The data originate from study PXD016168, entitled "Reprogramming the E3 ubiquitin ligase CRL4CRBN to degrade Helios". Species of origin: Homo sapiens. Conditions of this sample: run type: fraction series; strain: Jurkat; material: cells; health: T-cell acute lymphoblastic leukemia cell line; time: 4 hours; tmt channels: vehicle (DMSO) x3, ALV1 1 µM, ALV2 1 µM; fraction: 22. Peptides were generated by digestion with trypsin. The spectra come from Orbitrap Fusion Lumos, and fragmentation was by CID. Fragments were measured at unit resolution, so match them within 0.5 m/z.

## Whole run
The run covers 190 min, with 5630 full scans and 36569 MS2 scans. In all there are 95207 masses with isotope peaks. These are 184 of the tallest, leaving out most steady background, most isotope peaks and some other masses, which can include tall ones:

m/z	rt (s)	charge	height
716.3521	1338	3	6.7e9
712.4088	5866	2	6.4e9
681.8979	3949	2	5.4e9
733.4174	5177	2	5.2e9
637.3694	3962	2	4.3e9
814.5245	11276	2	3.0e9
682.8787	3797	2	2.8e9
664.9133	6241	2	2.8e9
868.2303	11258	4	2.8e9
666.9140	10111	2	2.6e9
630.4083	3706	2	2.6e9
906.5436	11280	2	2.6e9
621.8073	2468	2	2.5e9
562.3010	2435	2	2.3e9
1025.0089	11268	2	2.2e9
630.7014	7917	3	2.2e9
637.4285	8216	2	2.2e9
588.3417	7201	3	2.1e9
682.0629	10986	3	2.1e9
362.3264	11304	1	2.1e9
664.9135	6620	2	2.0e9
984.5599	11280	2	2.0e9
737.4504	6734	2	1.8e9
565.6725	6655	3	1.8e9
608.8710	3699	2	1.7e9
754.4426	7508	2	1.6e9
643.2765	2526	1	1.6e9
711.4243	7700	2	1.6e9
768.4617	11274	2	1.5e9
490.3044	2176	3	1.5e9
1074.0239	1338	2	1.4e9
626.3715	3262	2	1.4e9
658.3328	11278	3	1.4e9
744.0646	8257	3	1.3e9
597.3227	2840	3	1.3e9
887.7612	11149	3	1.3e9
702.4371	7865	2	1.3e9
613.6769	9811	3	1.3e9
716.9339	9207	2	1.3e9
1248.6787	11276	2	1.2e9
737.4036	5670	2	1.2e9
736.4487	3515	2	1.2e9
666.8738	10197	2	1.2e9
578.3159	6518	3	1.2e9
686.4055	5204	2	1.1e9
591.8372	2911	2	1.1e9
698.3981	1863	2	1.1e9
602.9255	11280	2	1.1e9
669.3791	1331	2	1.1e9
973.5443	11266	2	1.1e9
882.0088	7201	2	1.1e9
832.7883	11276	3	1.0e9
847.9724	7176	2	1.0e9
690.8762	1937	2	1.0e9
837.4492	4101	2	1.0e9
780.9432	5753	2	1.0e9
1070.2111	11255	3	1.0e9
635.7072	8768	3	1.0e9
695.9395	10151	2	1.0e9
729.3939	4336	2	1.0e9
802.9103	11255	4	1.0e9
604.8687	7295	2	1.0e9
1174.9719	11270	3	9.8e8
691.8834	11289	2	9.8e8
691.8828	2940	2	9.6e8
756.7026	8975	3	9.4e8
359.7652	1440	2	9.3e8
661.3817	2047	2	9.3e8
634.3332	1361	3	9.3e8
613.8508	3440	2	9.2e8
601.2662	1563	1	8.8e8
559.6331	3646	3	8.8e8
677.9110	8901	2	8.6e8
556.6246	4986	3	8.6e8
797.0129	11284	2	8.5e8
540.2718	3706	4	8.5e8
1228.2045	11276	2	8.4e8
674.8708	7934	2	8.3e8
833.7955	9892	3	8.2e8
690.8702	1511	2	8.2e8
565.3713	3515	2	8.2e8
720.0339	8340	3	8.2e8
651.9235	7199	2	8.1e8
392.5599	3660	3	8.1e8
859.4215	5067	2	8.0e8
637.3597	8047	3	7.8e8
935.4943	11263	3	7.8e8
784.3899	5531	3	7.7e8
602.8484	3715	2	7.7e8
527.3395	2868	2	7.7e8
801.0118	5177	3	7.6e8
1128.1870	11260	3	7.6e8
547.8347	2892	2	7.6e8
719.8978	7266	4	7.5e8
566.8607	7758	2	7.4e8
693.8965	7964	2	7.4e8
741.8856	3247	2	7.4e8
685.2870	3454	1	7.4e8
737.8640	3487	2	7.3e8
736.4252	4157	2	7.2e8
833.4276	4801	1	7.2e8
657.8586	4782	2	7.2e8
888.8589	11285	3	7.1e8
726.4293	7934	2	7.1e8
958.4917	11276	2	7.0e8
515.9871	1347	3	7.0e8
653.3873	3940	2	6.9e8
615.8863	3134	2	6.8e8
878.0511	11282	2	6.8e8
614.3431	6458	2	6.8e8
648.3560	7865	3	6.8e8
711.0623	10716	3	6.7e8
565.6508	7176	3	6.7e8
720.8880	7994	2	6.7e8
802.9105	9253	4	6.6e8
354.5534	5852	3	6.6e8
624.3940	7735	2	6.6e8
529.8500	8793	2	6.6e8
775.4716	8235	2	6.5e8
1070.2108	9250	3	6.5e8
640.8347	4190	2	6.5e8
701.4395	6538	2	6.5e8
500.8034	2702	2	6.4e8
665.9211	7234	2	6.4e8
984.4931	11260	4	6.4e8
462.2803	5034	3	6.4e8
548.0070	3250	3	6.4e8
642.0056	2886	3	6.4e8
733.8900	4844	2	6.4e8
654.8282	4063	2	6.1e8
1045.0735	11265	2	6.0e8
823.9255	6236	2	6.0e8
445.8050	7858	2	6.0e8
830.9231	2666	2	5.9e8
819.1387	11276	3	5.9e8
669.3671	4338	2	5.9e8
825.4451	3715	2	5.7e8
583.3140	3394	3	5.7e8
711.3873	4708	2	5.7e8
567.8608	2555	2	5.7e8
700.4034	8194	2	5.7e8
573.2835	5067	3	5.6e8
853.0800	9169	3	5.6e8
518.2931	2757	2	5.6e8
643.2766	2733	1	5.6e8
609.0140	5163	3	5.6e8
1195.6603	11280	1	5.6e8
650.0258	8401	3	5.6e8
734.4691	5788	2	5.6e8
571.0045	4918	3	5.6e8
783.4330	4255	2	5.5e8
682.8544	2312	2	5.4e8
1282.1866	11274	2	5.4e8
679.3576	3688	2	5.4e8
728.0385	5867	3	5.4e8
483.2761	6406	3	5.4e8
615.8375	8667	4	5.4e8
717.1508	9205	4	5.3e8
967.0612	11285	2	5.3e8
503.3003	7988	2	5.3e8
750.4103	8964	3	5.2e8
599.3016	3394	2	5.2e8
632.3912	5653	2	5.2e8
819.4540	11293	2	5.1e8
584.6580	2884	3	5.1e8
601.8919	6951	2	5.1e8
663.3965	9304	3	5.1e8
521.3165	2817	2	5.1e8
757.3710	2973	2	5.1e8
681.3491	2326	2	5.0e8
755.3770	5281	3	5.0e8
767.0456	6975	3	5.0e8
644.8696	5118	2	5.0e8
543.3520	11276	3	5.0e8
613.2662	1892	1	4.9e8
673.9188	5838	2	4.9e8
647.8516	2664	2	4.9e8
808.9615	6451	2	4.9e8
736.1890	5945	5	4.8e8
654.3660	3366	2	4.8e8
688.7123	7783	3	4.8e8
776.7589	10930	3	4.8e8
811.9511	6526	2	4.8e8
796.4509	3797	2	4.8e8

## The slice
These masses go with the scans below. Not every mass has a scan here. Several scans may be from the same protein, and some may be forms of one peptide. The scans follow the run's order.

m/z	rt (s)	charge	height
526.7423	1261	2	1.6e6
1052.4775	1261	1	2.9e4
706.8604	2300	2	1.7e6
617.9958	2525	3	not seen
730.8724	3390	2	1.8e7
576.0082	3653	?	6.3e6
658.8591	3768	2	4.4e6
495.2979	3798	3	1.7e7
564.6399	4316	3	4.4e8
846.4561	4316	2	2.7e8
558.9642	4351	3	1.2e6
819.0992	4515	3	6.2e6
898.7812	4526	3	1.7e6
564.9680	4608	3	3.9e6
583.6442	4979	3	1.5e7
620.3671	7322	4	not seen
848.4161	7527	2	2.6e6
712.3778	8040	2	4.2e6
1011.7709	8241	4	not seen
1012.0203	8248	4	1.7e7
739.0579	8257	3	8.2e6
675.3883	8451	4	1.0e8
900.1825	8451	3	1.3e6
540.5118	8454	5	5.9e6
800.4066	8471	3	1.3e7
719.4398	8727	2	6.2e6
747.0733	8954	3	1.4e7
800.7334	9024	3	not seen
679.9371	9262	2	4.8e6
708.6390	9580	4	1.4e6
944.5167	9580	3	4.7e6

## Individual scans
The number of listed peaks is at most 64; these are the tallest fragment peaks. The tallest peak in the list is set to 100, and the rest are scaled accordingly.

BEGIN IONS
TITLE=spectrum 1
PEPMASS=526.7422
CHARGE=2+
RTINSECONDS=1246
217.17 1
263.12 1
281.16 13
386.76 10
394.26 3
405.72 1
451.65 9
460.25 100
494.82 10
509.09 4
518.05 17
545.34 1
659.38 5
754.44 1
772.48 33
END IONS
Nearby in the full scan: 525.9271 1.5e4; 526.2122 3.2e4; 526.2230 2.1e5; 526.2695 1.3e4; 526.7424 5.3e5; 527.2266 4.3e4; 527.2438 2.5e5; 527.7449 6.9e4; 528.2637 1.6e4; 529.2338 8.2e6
Peak annotations:
281.16 → y2
394.26 → y3
545.34 → b3
659.38 → b4
772.48 → b5
263.12 → y2-H2O
754.44 → b5-H2O
518.05 → prec-H2O++
Ranking:
* (+229.16)-GEENLM(+15.99)D (very strong)
From: T-complex protein 1 subunit theta (CCT8, P50990)

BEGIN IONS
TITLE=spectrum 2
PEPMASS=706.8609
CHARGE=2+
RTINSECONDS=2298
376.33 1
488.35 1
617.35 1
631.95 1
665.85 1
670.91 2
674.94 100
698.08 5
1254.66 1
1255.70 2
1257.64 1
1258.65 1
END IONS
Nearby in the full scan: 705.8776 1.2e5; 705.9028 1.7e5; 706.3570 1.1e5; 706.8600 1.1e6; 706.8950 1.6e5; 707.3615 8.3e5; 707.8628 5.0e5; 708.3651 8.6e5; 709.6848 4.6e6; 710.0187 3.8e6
Peak annotations:
376.33 → y1
488.35 → b2
617.35 → b3
698.08 → prec-H2O++
Ranking:
* (+229.16)-EEEM(+15.99)SWK(+229.16) (strong)
From: BRISC and BRCA1-A complex member 1 (BABAM1, Q9NWV8)

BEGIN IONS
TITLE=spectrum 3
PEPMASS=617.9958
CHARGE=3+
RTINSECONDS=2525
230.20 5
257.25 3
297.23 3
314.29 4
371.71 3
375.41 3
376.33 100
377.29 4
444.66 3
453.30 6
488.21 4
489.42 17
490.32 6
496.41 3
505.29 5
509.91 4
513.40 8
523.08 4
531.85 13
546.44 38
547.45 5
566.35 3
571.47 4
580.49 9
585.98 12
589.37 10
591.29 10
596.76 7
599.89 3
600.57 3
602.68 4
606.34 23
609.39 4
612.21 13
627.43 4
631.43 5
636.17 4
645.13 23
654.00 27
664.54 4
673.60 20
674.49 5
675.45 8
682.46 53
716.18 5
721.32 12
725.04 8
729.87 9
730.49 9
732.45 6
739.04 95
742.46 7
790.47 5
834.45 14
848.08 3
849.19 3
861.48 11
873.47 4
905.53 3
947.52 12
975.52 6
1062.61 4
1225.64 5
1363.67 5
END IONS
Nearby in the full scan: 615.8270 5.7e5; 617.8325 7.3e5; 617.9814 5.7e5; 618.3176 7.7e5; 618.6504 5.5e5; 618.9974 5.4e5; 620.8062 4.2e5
Peak annotations:
376.33 → y1
489.42 → y2
546.44 → y3
675.45 → y4
790.47 → y5
496.41 → y7++
631.43 → b4
732.45 → b5
861.48 → b6
975.52 → b7
1062.61 → b8
531.85 → b8++
589.37 → b9++
654.00 → b10++
1363.67 → b11
682.46 → b11++
739.04 → b12++
580.49 → b9-H2O++
645.13 → b10-H2O++
673.60 → b11-H2O++
729.87 → b12-H2O++
947.52 → a7
612.21 → prec-H2O+++
377.29 → y1 iso1
490.32 → y2 iso1
547.45 → y3 iso1
Ranking:
* (+229.16)-INSSTENSDEGLK(+229.16) (very strong)
From: DNA excision repair protein ERCC-5 (ERCC5, P28715)

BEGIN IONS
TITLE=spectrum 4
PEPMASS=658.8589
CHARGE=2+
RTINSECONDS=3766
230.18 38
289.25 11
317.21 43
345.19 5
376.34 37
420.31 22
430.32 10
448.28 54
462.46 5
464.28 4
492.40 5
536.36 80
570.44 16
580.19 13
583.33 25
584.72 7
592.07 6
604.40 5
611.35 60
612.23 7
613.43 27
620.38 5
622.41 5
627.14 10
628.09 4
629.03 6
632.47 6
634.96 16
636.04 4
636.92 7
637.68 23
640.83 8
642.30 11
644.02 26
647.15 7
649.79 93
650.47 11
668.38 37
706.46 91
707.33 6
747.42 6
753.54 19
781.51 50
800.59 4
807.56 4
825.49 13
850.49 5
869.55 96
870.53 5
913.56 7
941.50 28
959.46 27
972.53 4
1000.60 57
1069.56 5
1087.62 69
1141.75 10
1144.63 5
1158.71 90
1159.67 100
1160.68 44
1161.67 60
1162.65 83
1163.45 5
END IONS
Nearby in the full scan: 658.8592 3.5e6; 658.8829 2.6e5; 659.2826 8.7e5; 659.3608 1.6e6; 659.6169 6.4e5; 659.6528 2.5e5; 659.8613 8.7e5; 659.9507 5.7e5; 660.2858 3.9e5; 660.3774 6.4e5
Peak annotations:
376.34 → y1
536.36 → y2
706.46 → y4
869.55 → y5
1000.60 → y6
317.21 → b1
448.28 → b2
611.35 → b3
668.38 → b4
781.51 → b5
941.50 → b6
632.47 → y3-NH3
430.32 → b2-H2O
289.25 → a1
420.31 → a2
583.33 → a3
913.56 → a6
649.79 → prec-H2O++
612.23 → b3 iso1
707.33 → y4 iso1
870.53 → y5 iso1
Ranking:
* (+229.16)-SMYGIC(+57.02)K(+229.16) (very strong)
From: Retinoblastoma-associated protein (RB1, P06400)

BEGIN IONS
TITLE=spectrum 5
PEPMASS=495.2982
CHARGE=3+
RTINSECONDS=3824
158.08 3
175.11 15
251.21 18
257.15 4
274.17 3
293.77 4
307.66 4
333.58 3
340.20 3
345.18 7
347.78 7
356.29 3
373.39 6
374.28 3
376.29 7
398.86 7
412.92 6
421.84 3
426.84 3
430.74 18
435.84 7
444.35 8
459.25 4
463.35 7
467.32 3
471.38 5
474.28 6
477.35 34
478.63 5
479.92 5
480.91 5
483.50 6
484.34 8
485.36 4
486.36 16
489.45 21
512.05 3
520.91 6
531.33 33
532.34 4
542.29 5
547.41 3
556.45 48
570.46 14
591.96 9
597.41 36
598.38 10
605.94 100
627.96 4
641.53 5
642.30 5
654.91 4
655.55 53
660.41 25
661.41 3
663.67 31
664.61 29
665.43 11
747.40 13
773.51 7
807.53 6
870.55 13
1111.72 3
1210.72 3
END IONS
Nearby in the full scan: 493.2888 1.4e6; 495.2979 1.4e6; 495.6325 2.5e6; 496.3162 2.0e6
Peak annotations:
175.11 → y1
274.17 → y2
373.39 → y3
444.35 → y4
531.33 → y5
660.41 → y6
773.51 → y7
870.55 → y8
435.84 → y8++
570.46 → y10++
345.18 → b1
251.21 → b2++
412.92 → b5++
477.35 → b6++
520.91 → b7++
1111.72 → b8
556.45 → b8++
1210.72 → b9
605.94 → b9++
655.55 → b10++
158.08 → y1-NH3
484.34 → b2-NH3
807.53 → b5-NH3
489.45 → prec-H2O+++
532.34 → y5 iso1
661.41 → y6 iso1
Ranking:
* (+229.16)-DRLPLESAVVR (very strong)
From: DNA excision repair protein ERCC-5 (ERCC5, P28715)

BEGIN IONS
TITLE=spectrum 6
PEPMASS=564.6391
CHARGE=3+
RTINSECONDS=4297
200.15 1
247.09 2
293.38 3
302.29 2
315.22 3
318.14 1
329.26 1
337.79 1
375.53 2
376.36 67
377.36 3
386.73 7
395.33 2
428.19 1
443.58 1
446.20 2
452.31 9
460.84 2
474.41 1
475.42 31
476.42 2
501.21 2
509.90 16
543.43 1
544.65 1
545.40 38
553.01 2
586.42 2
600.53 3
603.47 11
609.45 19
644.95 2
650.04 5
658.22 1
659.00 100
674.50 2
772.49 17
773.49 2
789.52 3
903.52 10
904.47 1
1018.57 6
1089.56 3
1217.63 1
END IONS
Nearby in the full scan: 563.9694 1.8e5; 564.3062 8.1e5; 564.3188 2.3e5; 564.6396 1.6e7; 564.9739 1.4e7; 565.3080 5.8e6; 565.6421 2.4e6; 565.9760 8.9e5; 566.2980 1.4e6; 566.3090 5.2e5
Peak annotations:
376.36 → y1
475.42 → y2
603.47 → y3
302.29 → y3++
674.50 → y4
789.52 → y5
395.33 → y5++
772.49 → b5
903.52 → b6
1018.57 → b7
509.90 → b7++
1089.56 → b8
1217.63 → b9
609.45 → b9++
659.00 → b10++
600.53 → b9-H2O++
650.04 → b10-H2O++
545.40 → b8++ or b3
377.36 → y1 iso1
476.42 → y2 iso1
773.49 → b5 iso1
904.47 → b6 iso1
Ranking:
* (+229.16)-GEENLMDAQVK(+229.16) (very strong)
From: T-complex protein 1 subunit theta (CCT8, P50990)

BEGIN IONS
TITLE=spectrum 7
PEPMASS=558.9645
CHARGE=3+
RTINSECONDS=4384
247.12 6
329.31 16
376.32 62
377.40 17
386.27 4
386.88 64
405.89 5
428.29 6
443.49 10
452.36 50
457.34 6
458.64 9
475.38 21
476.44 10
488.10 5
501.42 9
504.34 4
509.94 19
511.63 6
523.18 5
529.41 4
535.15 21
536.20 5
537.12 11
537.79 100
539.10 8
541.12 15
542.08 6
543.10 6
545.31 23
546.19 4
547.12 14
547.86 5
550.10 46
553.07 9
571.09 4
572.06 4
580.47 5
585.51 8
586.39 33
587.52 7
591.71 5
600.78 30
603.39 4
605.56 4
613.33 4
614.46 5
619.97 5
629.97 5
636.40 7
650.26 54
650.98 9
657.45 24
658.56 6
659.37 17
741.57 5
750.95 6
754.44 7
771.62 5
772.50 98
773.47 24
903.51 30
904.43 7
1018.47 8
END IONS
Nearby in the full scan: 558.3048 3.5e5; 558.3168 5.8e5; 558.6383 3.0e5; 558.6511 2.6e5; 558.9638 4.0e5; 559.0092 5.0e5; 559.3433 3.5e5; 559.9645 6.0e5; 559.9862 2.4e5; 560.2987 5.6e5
Relative to scan 6, this peptide measures about 17.02 Da lighter. The peaks in common include that scan's b7, b7++, y1 and y2. Moved by the same mass, divided by the ion's charge: that scan's b9++ to 600.78, b10++ to 650.26, y3 to 586.39, y4 to 657.45, y5 to 772.50.
Peak annotations:
376.32 → y1
475.38 → y2
586.39 → y3
657.45 → y4
329.31 → y4++
772.50 → y5
659.37 → b4
1018.47 → b7
509.94 → b7++
600.78 → b9++
650.26 → b10++
457.34 → y2-H2O
386.88 → y5++ or b5++
443.49 → b6-H2O++ or y6-H2O++
452.36 → y6++ or b6++
545.31 → b3 or b8++
903.51 → y6 or b6
553.07 → prec-H2O+++
377.40 → y1 iso1
587.52 → y3 iso1
658.56 → y4 iso1
773.47 → y5 iso1
Ranking:
* (+229.16)-GEENLMDAQ(-17.03)VK(+229.16) (moderate)
From: T-complex protein 1 subunit theta (CCT8, P50990), if the peptide is right

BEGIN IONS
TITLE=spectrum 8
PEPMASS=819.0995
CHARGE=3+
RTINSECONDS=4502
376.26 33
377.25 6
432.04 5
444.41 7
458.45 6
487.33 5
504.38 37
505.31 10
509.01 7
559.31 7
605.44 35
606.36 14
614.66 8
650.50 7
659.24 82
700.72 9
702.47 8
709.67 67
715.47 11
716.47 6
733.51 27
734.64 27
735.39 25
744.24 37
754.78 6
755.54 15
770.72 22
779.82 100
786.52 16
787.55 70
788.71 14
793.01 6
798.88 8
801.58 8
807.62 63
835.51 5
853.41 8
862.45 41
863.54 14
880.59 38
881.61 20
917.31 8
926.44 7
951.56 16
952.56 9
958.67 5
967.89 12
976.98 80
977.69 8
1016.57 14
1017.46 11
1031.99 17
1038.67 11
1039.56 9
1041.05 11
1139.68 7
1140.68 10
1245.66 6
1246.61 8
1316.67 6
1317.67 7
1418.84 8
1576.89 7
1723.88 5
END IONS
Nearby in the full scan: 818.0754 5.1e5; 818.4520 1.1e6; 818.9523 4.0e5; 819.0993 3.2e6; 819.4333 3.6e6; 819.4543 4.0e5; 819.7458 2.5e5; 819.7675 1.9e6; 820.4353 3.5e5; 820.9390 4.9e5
Peak annotations:
376.26 → y1
504.38 → y2
605.44 → y3
733.51 → y4
880.59 → y5
951.56 → y6
1038.67 → y7
1139.68 → y8
702.47 → b5
444.41 → b7++
1016.57 → b8
559.31 → b9++
1245.66 → b10
1316.67 → b11
659.24 → b11++
709.67 → b12++
976.98 → b17++
487.33 → y2-NH3
715.47 → y4-H2O
744.24 → b13-H2O++
377.25 → y1 iso1
505.31 → y2 iso1
606.36 → y3 iso1
881.61 → y5 iso1
952.56 → y6 iso1
1017.46 → b8 iso1
1039.56 → y7 iso1
Ranking:
* (+229.16)-VNSTANAETQATSAFQTQK(+229.16) (very strong)
From: Retinoblastoma-associated protein (RB1, P06400)

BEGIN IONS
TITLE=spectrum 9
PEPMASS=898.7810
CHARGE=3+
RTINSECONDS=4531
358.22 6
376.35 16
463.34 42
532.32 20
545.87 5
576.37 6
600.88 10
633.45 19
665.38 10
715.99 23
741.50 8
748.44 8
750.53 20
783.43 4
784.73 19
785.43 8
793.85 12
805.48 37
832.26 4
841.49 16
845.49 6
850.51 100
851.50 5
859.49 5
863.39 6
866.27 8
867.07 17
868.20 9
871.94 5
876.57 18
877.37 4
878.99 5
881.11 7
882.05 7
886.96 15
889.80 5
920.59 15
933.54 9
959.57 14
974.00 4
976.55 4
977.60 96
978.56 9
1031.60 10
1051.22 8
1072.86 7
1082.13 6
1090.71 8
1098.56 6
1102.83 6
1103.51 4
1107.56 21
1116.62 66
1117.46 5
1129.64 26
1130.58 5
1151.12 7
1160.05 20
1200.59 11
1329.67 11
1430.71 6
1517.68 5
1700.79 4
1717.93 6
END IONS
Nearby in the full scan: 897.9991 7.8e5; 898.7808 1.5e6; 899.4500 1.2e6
Peak annotations:
376.35 → y1
463.34 → y2
576.37 → y3
633.45 → y4
748.44 → y5
805.48 → y6
920.59 → y7
977.60 → y8
1090.71 → y9
545.87 → y9++
783.43 → y14++
1082.13 → y20++
358.22 → b1
532.32 → b3
876.57 → b6
933.54 → b7
1129.64 → b9
1200.59 → b10
600.88 → b10++
1329.67 → b11
665.38 → b11++
1430.71 → b12
715.99 → b12++
1517.68 → b13
1717.93 → b15
974.00 → b18++
1031.60 → b19++
1116.62 → b21++
959.57 → y8-H2O
750.53 → b13-H2O++
793.85 → b14-H2O++
1700.79 → b15-NH3
850.51 → b15-H2O++
878.99 → b16-H2O++
1051.22 → b20-H2O++
1107.56 → b21-H2O++
1151.12 → b22-H2O++
1160.05 → b22++ or y22-H2O++
978.56 → y8 iso1
1130.58 → b9 iso1
Ranking:
* (+229.16)-QSSPSC(+57.02)GPVAETSSIGN(+0.98)GDGISK(+229.16) (very strong)
From: Mitogen-activated protein kinase kinase kinase kinase 5 (MAP4K5, Q9Y4K4)

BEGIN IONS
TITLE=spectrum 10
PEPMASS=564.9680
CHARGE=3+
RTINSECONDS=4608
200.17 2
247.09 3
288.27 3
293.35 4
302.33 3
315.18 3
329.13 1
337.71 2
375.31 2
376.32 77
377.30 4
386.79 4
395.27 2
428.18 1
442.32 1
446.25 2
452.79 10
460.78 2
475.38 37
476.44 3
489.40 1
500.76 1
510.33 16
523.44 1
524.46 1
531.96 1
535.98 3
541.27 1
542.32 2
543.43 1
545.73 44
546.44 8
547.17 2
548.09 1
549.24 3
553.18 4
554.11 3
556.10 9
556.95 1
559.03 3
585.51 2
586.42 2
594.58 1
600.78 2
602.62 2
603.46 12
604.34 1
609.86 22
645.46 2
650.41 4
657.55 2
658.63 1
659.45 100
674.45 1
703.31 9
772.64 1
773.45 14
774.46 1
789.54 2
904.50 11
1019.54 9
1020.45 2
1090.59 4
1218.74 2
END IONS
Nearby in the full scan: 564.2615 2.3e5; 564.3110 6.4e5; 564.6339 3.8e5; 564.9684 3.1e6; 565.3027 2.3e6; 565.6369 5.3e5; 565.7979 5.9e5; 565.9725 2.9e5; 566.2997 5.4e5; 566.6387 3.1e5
Peak annotations: no ion series assigned
Ranking: none found

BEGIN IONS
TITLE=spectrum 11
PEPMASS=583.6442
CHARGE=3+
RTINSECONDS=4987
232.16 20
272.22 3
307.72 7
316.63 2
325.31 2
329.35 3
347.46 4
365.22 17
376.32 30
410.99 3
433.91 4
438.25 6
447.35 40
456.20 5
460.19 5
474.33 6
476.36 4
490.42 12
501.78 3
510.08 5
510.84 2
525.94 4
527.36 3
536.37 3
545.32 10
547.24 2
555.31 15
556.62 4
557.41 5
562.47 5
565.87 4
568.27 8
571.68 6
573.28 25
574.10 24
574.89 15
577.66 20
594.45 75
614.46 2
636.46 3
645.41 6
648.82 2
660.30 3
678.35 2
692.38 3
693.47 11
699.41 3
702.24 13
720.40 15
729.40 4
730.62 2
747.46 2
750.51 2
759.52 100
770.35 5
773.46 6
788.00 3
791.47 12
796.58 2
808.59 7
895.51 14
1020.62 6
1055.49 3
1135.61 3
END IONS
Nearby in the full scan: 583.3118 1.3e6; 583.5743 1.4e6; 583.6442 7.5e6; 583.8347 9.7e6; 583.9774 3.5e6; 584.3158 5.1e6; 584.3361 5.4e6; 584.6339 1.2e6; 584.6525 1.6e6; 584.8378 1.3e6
Peak annotations:
232.16 → y2
460.19 → y4
573.28 → y5
660.30 → y6
747.46 → y7
1020.62 → y9
1135.61 → y10
568.27 → y10++
614.46 → b3
545.32 → b7++
645.41 → b9++
702.24 → b10++
759.52 → b11++
788.00 → b12++
555.31 → y5-H2O
365.22 → b4++ or y7-H2O++
577.66 → prec-H2O+++
Ranking:
* (+229.16)-RLDDLC(+57.02)SSIIDGR (very strong)
From: Structure-specific endonuclease subunit MUS81 (MUS81, Q96NY9)

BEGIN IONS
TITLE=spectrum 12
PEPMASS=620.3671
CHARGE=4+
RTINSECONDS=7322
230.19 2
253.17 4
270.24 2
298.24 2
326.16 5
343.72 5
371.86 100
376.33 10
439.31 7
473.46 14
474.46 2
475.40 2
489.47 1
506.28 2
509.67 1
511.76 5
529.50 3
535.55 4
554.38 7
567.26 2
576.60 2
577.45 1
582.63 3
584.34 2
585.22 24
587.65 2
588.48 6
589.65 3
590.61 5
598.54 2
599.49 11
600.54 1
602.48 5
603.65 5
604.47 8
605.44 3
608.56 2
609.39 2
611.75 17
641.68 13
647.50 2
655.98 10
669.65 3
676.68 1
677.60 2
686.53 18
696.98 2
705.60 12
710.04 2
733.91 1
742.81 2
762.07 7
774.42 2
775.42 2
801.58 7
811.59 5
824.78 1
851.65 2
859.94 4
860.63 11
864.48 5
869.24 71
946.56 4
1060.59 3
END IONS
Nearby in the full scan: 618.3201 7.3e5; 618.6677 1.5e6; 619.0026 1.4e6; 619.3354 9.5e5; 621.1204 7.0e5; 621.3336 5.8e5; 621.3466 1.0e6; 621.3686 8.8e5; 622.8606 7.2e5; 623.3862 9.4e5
Peak annotations:
376.33 → y1
473.46 → y2
371.86 → y4++
535.55 → y7++
585.22 → y8++
641.68 → y9++
710.04 → y10++
529.50 → b3
946.56 → b8
1060.59 → b9
599.49 → b10++
655.98 → b11++
705.60 → b12++
762.07 → b13++
811.59 → b14++
869.24 → b15++
474.46 → y2 iso1
Ranking:
* (+229.16)-SLVSGGTDNHLVLVDLRPK(+229.16) (very strong)
From: Serine hydroxymethyltransferase, mitochondrial (SHMT2, P34897)

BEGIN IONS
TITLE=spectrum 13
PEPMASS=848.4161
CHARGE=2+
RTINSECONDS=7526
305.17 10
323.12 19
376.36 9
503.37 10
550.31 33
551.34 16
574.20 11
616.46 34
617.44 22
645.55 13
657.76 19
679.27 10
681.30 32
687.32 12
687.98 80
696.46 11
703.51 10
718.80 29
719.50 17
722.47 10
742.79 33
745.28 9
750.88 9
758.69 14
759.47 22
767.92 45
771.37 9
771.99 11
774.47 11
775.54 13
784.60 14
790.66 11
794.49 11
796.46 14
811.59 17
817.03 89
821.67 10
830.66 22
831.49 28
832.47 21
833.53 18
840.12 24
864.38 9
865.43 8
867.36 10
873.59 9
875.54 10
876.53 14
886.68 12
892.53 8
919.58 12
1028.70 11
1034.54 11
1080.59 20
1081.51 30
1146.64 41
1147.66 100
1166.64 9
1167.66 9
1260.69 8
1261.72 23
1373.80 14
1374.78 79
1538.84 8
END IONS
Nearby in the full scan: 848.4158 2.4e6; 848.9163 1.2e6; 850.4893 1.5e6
Peak annotations:
323.12 → y3
550.31 → y5
864.38 → y8
1080.59 → y10
503.37 → b3
616.46 → b4
703.51 → b5
832.47 → b6
919.58 → b7
1146.64 → b9
1260.69 → b10
1373.80 → b11
305.17 → y3-H2O
Ranking:
* (+229.16)-MAAISESNINLC(+57.02)GS (very strong)
From: Transketolase (TKT, P29401)

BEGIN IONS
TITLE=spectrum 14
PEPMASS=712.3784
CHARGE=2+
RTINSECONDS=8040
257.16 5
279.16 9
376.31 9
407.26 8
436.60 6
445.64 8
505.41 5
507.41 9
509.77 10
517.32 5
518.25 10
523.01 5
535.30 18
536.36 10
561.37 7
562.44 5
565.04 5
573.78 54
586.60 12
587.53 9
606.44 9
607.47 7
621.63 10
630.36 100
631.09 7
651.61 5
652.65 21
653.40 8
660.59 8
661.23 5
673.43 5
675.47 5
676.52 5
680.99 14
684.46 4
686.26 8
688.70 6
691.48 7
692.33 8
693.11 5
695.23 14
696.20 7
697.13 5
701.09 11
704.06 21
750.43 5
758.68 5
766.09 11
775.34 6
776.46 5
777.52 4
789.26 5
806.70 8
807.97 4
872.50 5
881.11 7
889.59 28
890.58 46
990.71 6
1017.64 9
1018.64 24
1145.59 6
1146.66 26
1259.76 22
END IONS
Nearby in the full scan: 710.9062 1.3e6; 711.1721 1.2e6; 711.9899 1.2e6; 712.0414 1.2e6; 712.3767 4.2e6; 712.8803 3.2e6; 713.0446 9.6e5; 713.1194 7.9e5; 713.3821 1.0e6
Peak annotations:
279.16 → y2
407.26 → y3
535.30 → y4
561.37 → b3
675.47 → b4
889.59 → b6
1017.64 → b7
1145.59 → b8
517.32 → y4-H2O
518.25 → y4-NH3
872.50 → b6-NH3
Ranking:
* (+229.16)-TVMNTIQQLM(+15.99) (strong)
From: Retinoblastoma-associated protein (RB1, P06400)

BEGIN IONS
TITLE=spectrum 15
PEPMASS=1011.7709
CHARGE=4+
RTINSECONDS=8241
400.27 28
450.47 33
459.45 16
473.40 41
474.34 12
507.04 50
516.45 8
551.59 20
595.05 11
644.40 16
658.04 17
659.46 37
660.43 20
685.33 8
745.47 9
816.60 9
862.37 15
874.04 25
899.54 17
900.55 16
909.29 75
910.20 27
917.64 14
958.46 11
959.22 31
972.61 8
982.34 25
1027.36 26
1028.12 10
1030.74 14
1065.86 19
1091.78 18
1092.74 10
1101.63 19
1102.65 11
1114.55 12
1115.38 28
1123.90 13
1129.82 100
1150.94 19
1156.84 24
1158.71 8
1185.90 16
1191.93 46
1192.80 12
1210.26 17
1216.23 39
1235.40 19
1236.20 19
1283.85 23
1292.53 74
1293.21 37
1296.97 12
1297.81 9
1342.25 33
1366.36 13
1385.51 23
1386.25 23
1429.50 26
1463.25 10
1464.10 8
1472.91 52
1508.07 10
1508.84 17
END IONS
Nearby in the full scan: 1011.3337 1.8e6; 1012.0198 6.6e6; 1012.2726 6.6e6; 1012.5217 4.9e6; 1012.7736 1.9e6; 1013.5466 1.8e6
Peak annotations:
473.40 → y2
659.46 → y4
972.61 → y7
658.04 → y10++
909.29 → y15++
1027.36 → y17++
685.33 → y17+++
1091.78 → y18++
1191.93 → y20++
1292.53 → y22++
1508.07 → y27++
400.27 → b2
644.40 → b4
745.47 → b5
816.60 → b6
917.64 → b7
1030.74 → b8
1114.55 → b20++
899.54 → b7-H2O
551.59 → y8++ or b9++
1101.63 → y8 or b9
1235.40 → y21++ or b23-H2O++
1385.51 → y24++ or b26-H2O++
1463.25 → b27-H2O++ or y26-H2O++
474.34 → y2 iso1
660.43 → y4 iso1
Ranking:
* (+229.16)-GIPFTATLASSSVNSAEEHVASTNEGREPTDSVPK(+229.16) (very strong)
From: DNA excision repair protein ERCC-5 (ERCC5, P28715)

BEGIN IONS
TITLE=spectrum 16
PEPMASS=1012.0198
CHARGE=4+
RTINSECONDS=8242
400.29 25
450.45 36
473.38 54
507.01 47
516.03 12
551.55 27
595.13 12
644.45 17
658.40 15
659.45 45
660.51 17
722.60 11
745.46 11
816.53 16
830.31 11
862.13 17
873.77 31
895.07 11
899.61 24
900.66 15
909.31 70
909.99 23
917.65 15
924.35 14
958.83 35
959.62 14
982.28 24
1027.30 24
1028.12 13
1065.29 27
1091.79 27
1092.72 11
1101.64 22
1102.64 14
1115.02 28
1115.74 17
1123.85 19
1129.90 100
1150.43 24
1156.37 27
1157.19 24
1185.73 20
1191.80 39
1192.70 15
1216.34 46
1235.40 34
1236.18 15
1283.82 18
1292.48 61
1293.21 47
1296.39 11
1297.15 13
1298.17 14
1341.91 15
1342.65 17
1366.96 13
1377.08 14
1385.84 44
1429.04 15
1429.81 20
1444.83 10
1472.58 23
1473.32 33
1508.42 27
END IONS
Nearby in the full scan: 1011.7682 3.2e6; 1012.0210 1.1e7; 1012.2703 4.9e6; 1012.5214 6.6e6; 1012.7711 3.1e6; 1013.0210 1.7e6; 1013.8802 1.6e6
Peak annotations:
473.38 → y2
659.45 → y4
1292.48 → y22++
1342.65 → y23++
1385.84 → y24++
924.35 → y24+++
1508.42 → y27++
1216.34 → y33+++
400.29 → b2
644.45 → b4
745.46 → b5
816.53 → b6
917.65 → b7
1065.29 → b19++
1115.02 → b20++
1150.43 → b21++
1129.90 → b31+++
899.61 → b7-H2O
551.55 → y8++ or b9++
982.28 → y26+++ or b27+++
1101.64 → y8 or b9
1191.80 → b33+++ or y20++
1235.40 → y21++ or b23-H2O++
1472.58 → y26++ or b27++
660.51 → y4 iso1
900.66 → b7-H2O iso1
Ranking:
* (+229.16)-GIPFTATLASSSVNSAEEHVASTN(+0.98)EGREPTDSVPK(+229.16) (weak)
* (+229.16)-GIPFTATLASSSVNSAEEHVASTNEGREPTDSVPK(+229.16) with an M+1 precursor (very weak)
* (+229.16)-GIPFTATLASSSVN(+0.98)SAEEHVASTNEGREPTDSVPK(+229.16) (very weak)
From: DNA excision repair protein ERCC-5 (ERCC5, P28715)

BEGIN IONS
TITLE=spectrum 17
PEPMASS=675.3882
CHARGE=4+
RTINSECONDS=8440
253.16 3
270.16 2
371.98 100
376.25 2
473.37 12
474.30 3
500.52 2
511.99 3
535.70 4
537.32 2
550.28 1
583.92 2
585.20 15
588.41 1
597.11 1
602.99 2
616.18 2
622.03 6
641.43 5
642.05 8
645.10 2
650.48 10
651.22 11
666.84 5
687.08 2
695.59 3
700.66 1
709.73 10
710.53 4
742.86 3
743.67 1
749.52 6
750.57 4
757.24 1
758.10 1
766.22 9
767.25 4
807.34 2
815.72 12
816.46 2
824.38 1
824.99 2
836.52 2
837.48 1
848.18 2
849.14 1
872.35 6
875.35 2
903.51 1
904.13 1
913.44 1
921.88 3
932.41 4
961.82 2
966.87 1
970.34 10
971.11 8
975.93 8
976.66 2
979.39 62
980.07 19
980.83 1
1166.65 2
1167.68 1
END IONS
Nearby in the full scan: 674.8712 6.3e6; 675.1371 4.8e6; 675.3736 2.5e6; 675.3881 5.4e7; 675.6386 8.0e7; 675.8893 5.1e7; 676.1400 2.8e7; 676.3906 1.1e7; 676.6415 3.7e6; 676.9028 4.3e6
Relative to scan 12, this peptide measures about 220.08 Da heavier. Shared peaks include scan 12's y1, y2, y4++, y7++ and y8++. Moved by the same mass, divided by the ion's charge: scan 12's b3 to 749.52 (b5 here), b10++ to 709.73 (b12++ here), b11++ to 766.22 (b13++ here), b13++ to 872.35 (b15++ here), b14++ to 921.88 (b16++ here).
Peak annotations:
376.25 → y1
473.37 → y2
371.98 → y4++
535.70 → y7++
585.20 → y8++
511.99 → y11+++
602.99 → y14+++
622.03 → y15+++
975.93 → y16++
650.48 → b4
749.52 → b5
836.52 → b6
709.73 → b12++
766.22 → b13++
872.35 → b15++
921.88 → b16++
979.39 → b17++
970.34 → b17-H2O++
815.72 → b14++ or y12-H2O++
474.30 → y2 iso1
750.57 → b5 iso1
837.48 → b6 iso1
Ranking:
* (+229.16)-GYSLVSGGTDNHLVLVDLRPK(+229.16) (very strong)
From: Serine hydroxymethyltransferase, mitochondrial (SHMT2, P34897)

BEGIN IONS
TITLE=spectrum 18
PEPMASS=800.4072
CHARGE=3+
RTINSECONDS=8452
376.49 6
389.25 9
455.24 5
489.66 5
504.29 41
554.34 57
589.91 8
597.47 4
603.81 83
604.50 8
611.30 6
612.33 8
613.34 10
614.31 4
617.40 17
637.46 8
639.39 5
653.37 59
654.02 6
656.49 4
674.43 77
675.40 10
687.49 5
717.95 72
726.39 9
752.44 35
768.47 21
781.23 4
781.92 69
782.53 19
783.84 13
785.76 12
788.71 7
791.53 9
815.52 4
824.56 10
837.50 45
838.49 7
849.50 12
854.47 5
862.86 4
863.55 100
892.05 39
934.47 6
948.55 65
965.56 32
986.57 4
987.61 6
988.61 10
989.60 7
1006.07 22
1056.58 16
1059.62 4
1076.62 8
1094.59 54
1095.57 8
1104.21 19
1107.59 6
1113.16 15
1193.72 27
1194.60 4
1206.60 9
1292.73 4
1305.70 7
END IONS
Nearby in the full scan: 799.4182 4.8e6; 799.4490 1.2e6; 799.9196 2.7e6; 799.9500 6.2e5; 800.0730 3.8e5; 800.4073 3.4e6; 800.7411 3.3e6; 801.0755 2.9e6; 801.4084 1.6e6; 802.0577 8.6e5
Peak annotations:
389.25 → y3
504.29 → y4
617.40 → y5
674.43 → y6
837.50 → y7
965.56 → y8
1094.59 → y9
1193.72 → y10
597.47 → y10++
1292.73 → y11
824.56 → y14++
637.46 → b4
752.44 → b5
849.50 → b6
1107.59 → b8
554.34 → b8++
1206.60 → b9
603.81 → b9++
1305.70 → b10
653.37 → b10++
717.95 → b11++
781.92 → b12++
863.55 → b13++
892.05 → b14++
948.55 → b15++
1006.07 → b16++
1056.58 → b17++
1113.16 → b18++
656.49 → y6-H2O
1076.62 → y9-H2O
815.52 → y14-H2O++
854.47 → b13-H2O++
1104.21 → b18-H2O++
675.40 → y6 iso1
838.49 → y7 iso1
1095.57 → y9 iso1
1194.60 → y10 iso1
Ranking:
* (+229.16)-HNGVDPEEVVEQYGIDTIR (very strong)
From: Leucine--tRNA ligase, mitochondrial (LARS2, Q15031)

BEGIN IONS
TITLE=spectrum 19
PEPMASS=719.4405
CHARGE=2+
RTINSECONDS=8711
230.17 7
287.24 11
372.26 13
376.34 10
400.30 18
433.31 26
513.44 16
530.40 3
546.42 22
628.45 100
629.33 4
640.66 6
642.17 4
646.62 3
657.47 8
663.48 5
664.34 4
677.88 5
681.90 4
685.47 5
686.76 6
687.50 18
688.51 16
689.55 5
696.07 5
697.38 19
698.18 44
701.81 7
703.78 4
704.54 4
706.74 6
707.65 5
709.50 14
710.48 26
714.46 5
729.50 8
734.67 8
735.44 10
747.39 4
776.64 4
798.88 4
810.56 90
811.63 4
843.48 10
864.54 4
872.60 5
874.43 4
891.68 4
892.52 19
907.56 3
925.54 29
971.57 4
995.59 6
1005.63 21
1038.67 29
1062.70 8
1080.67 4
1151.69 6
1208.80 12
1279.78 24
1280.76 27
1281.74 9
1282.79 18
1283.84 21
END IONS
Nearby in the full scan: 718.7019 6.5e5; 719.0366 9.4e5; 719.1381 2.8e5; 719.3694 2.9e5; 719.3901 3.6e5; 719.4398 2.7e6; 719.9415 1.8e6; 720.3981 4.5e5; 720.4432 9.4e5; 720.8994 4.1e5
Peak annotations:
376.34 → y1
433.31 → y2
546.42 → y3
709.50 → y4
810.56 → y5
925.54 → y6
1038.67 → y7
1151.69 → y8
287.24 → b1
400.30 → b2
513.44 → b3
628.45 → b4
729.50 → b5
892.52 → b6
1005.63 → b7
1062.70 → b8
907.56 → y6-H2O
372.26 → a2
864.54 → a6
710.48 → prec-H2O++
629.33 → b4 iso1
811.63 → y5 iso1
Ranking:
* (+229.16)-GILDTYLGK(+229.16) (very strong)
From: T-complex protein 1 subunit theta (CCT8, P50990)

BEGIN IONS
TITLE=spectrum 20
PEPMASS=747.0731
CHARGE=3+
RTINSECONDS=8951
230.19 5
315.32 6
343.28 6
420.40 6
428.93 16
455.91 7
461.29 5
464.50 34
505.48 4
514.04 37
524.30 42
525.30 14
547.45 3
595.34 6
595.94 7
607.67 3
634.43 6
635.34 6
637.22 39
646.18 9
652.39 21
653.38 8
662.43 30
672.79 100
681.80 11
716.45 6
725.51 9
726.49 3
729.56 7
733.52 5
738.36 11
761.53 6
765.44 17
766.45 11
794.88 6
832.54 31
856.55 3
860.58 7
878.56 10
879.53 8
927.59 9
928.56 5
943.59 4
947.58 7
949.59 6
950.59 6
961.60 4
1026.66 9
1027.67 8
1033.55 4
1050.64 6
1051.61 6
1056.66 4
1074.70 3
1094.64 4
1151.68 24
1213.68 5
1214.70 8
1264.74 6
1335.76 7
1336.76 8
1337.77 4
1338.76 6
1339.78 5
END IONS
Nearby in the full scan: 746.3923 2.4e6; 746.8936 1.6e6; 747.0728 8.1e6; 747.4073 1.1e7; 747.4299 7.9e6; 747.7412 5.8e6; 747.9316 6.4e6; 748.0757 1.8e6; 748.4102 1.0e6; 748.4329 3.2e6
Peak annotations:
524.30 → y4
652.39 → y5
765.44 → y6
878.56 → y7
949.59 → y8
1050.64 → y9
1213.68 → y10
461.29 → b3
856.55 → b7
428.93 → b7++
927.59 → b8
464.50 → b8++
1026.66 → b9
514.04 → b9++
595.34 → b10++
646.18 → b11++
681.80 → b12++
738.36 → b13++
634.43 → y5-H2O
635.34 → y5-NH3
860.58 → y7-H2O
832.54 → y15-H2O++
725.51 → b6-H2O
637.22 → b11-H2O++
672.79 → b12-H2O++
525.30 → y4 iso1
653.38 → y5 iso1
766.45 → y6 iso1
928.56 → b8 iso1
1027.67 → b9 iso1
Ranking:
* (+229.16)-SGSPANLAVYTALLQPHDR (very strong)
From: Serine hydroxymethyltransferase, mitochondrial (SHMT2, P34897)

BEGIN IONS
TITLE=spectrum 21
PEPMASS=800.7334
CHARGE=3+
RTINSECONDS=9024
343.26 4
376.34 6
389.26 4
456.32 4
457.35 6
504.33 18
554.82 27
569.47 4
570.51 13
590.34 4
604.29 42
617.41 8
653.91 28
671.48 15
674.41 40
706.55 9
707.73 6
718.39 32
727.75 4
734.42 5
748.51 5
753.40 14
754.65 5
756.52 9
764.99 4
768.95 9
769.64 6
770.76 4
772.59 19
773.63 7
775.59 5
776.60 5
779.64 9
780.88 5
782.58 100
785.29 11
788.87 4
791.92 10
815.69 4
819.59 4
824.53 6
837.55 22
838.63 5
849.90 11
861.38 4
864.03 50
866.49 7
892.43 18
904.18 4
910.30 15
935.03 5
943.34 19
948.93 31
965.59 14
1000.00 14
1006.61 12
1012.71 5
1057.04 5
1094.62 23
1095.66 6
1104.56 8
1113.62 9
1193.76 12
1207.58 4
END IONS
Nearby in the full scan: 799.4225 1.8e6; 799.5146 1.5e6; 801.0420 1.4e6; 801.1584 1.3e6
Against scan 18, this peptide measures about 0.98 Da heavier. Recurring here: scan 18's y4, y5, y6, y7, y8, y9, y10 and y14++.
Peak annotations:
389.26 → y3
504.33 → y4
617.41 → y5
674.41 → y6
837.55 → y7
965.59 → y8
1094.62 → y9
1193.76 → y10
824.53 → y14++
753.40 → b5
554.82 → b8++
1207.58 → b9
604.29 → b9++
653.91 → b10++
718.39 → b11++
782.58 → b12++
864.03 → b13++
892.43 → b14++
948.93 → b15++
1006.61 → b16++
1057.04 → b17++
1113.62 → b18++
819.59 → y7-H2O
1104.56 → b18-H2O++
838.63 → y7 iso1
1095.66 → y9 iso1
Ranking:
* (+229.16)-HN(+0.98)GVDPEEVVEQYGIDTIR (strong)
From: Leucine--tRNA ligase, mitochondrial (LARS2, Q15031)

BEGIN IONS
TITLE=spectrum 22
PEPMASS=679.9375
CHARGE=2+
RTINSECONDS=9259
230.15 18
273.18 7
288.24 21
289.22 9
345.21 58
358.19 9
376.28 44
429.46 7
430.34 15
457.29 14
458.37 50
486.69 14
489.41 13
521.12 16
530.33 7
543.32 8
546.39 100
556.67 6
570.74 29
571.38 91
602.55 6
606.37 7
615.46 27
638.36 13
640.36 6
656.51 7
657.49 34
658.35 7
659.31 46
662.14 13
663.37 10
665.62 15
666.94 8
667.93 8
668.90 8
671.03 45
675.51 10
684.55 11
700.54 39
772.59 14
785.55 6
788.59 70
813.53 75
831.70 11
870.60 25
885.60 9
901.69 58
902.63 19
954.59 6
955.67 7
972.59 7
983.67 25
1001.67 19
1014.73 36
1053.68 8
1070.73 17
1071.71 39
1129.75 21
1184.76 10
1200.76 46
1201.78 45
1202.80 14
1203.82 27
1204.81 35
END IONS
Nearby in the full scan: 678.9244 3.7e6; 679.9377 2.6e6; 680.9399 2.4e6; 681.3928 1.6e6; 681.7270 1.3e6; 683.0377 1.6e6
Peak annotations:
376.28 → y1
546.39 → y3
675.51 → y4
788.59 → y5
571.38 → b3
684.55 → b4
813.53 → b5
983.67 → b7
358.19 → y1-H2O
457.29 → y2-H2O
458.37 → y2-NH3
885.60 → y6-H2O
543.32 → a3
656.51 → a4
785.55 → a5
955.67 → a7
671.03 → prec-H2O++
Ranking:
* (+229.16)-IIDLEAVK(+229.16) (moderate)
* (+229.16)-IDILEAVK(+229.16) (very weak)
The peaks leave doubt about the order of one residue pair.
From: Calcium-activated chloride channel regulator 2 (CLCA2, Q9UQC9), if the peptide is right

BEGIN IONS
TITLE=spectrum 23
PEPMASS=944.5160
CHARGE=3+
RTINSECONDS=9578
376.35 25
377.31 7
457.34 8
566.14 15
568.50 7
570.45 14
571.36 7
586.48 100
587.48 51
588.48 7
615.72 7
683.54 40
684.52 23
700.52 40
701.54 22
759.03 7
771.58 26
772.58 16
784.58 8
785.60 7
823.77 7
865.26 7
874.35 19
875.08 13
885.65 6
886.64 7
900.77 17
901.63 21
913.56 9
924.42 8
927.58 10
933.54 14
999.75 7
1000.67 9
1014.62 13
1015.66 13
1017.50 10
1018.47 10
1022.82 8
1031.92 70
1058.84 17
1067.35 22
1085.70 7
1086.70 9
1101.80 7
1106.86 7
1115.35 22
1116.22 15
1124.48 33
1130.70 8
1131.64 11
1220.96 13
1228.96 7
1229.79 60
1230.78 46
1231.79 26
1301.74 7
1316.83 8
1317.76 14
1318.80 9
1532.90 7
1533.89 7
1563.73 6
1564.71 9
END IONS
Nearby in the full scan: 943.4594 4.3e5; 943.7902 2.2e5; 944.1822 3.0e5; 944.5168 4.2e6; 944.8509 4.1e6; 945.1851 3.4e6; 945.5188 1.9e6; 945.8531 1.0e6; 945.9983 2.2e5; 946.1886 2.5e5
Peak annotations:
376.35 → y1
586.48 → y3
700.52 → y4
771.58 → y5
1014.62 → y7
1085.70 → y8
1131.64 → y19++
457.34 → b2
570.45 → b3
683.54 → b4
784.58 → b5
885.65 → b6
999.75 → b7
1130.70 → b8
566.14 → b8++
1229.79 → b9
1316.83 → b10
823.77 → b13++
874.35 → b14++
1228.96 → b21++
568.50 → y3-H2O
865.26 → b14-H2O++
900.77 → b15-H2O++ or y6
377.31 → y1 iso1
571.36 → b3 iso1
587.48 → y3 iso1
684.52 → b4 iso1
701.54 → y4 iso1
772.58 → y5 iso1
1230.78 → b9 iso1
Ranking:
* (+229.16)-NILITTNMVSSQNTANEANPLK(+229.16) (very strong)
From: Transcription initiation factor TFIID subunit 9B (TAF9B, Q9HBM6)

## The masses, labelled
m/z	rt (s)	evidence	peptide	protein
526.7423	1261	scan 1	(+229.16)-GEENLM(+15.99)D	CCT8
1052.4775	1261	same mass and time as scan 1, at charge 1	(+229.16)-GEENLM(+15.99)D	CCT8
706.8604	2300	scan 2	(+229.16)-EEEM(+15.99)SWK(+229.16)	BABAM1
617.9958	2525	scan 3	(+229.16)-INSSTENSDEGLK(+229.16)	ERCC5
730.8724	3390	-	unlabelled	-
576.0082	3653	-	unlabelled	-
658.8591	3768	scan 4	(+229.16)-SMYGIC(+57.02)K(+229.16)	RB1
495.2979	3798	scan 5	(+229.16)-DRLPLESAVVR	ERCC5
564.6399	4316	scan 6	(+229.16)-GEENLMDAQVK(+229.16)	CCT8
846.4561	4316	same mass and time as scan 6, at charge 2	(+229.16)-GEENLMDAQVK(+229.16)	CCT8
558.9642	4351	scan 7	(+229.16)-GEENLMDAQ(-17.03)VK(+229.16) (uncertain)	CCT8, if the peptide is right
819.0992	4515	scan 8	(+229.16)-VNSTANAETQATSAFQTQK(+229.16)	RB1
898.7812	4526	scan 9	(+229.16)-QSSPSC(+57.02)GPVAETSSIGN(+0.98)GDGISK(+229.16)	MAP4K5
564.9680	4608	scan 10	unlabelled	-
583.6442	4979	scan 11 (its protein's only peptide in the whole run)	(+229.16)-RLDDLC(+57.02)SSIIDGR	MUS81 (rests on one peptide)
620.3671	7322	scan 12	(+229.16)-SLVSGGTDNHLVLVDLRPK(+229.16)	SHMT2
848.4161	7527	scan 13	(+229.16)-MAAISESNINLC(+57.02)GS	TKT
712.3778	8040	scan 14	(+229.16)-TVMNTIQQLM(+15.99)	RB1
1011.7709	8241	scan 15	(+229.16)-GIPFTATLASSSVNSAEEHVASTNEGREPTDSVPK(+229.16)	ERCC5
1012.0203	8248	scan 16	(+229.16)-GIPFTATLASSSVNSAEEHVASTN(+0.98)EGREPTDSVPK(+229.16) (modification uncertain)	ERCC5
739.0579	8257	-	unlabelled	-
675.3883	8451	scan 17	(+229.16)-GYSLVSGGTDNHLVLVDLRPK(+229.16)	SHMT2
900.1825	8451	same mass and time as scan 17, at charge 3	(+229.16)-GYSLVSGGTDNHLVLVDLRPK(+229.16)	SHMT2
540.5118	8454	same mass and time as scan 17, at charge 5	(+229.16)-GYSLVSGGTDNHLVLVDLRPK(+229.16)	SHMT2
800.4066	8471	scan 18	(+229.16)-HNGVDPEEVVEQYGIDTIR	LARS2
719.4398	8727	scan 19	(+229.16)-GILDTYLGK(+229.16)	CCT8
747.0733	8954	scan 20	(+229.16)-SGSPANLAVYTALLQPHDR	SHMT2
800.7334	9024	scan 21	(+229.16)-HN(+0.98)GVDPEEVVEQYGIDTIR	LARS2
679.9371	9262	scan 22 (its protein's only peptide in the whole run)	(+229.16)-IIDLEAVK(+229.16) (uncertain)	CLCA2, if the peptide is right (rests on one peptide)
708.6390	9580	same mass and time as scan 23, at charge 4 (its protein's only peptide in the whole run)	(+229.16)-NILITTNMVSSQNTANEANPLK(+229.16)	TAF9B (rests on one peptide)
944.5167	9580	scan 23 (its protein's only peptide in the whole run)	(+229.16)-NILITTNMVSSQNTANEANPLK(+229.16)	TAF9B (rests on one peptide)

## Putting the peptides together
- Scans 1, 6 and 19: 3 peptides of T-complex protein 1 subunit theta (CCT8, P50990). These scans cover residues 271-281 and 496-504 of its 548 residues. Scan 7 may belong here too.
- Scans 3, 5, 15 and 16: 3 peptides of DNA excision repair protein ERCC-5 (ERCC5, P28715). These scans cover residues 421-433, 439-473 and 499-509 of its 1186 residues.
- Scans 4, 8 and 14: 3 peptides of Retinoblastoma-associated protein (RB1, P06400). These scans cover residues 377-386, 622-640 and 707-713 of its 928 residues.
- Scans 12, 17 and 20: 3 peptides of Serine hydroxymethyltransferase, mitochondrial (SHMT2, P34897). These scans cover residues 142-160 and 369-389 of its 504 residues.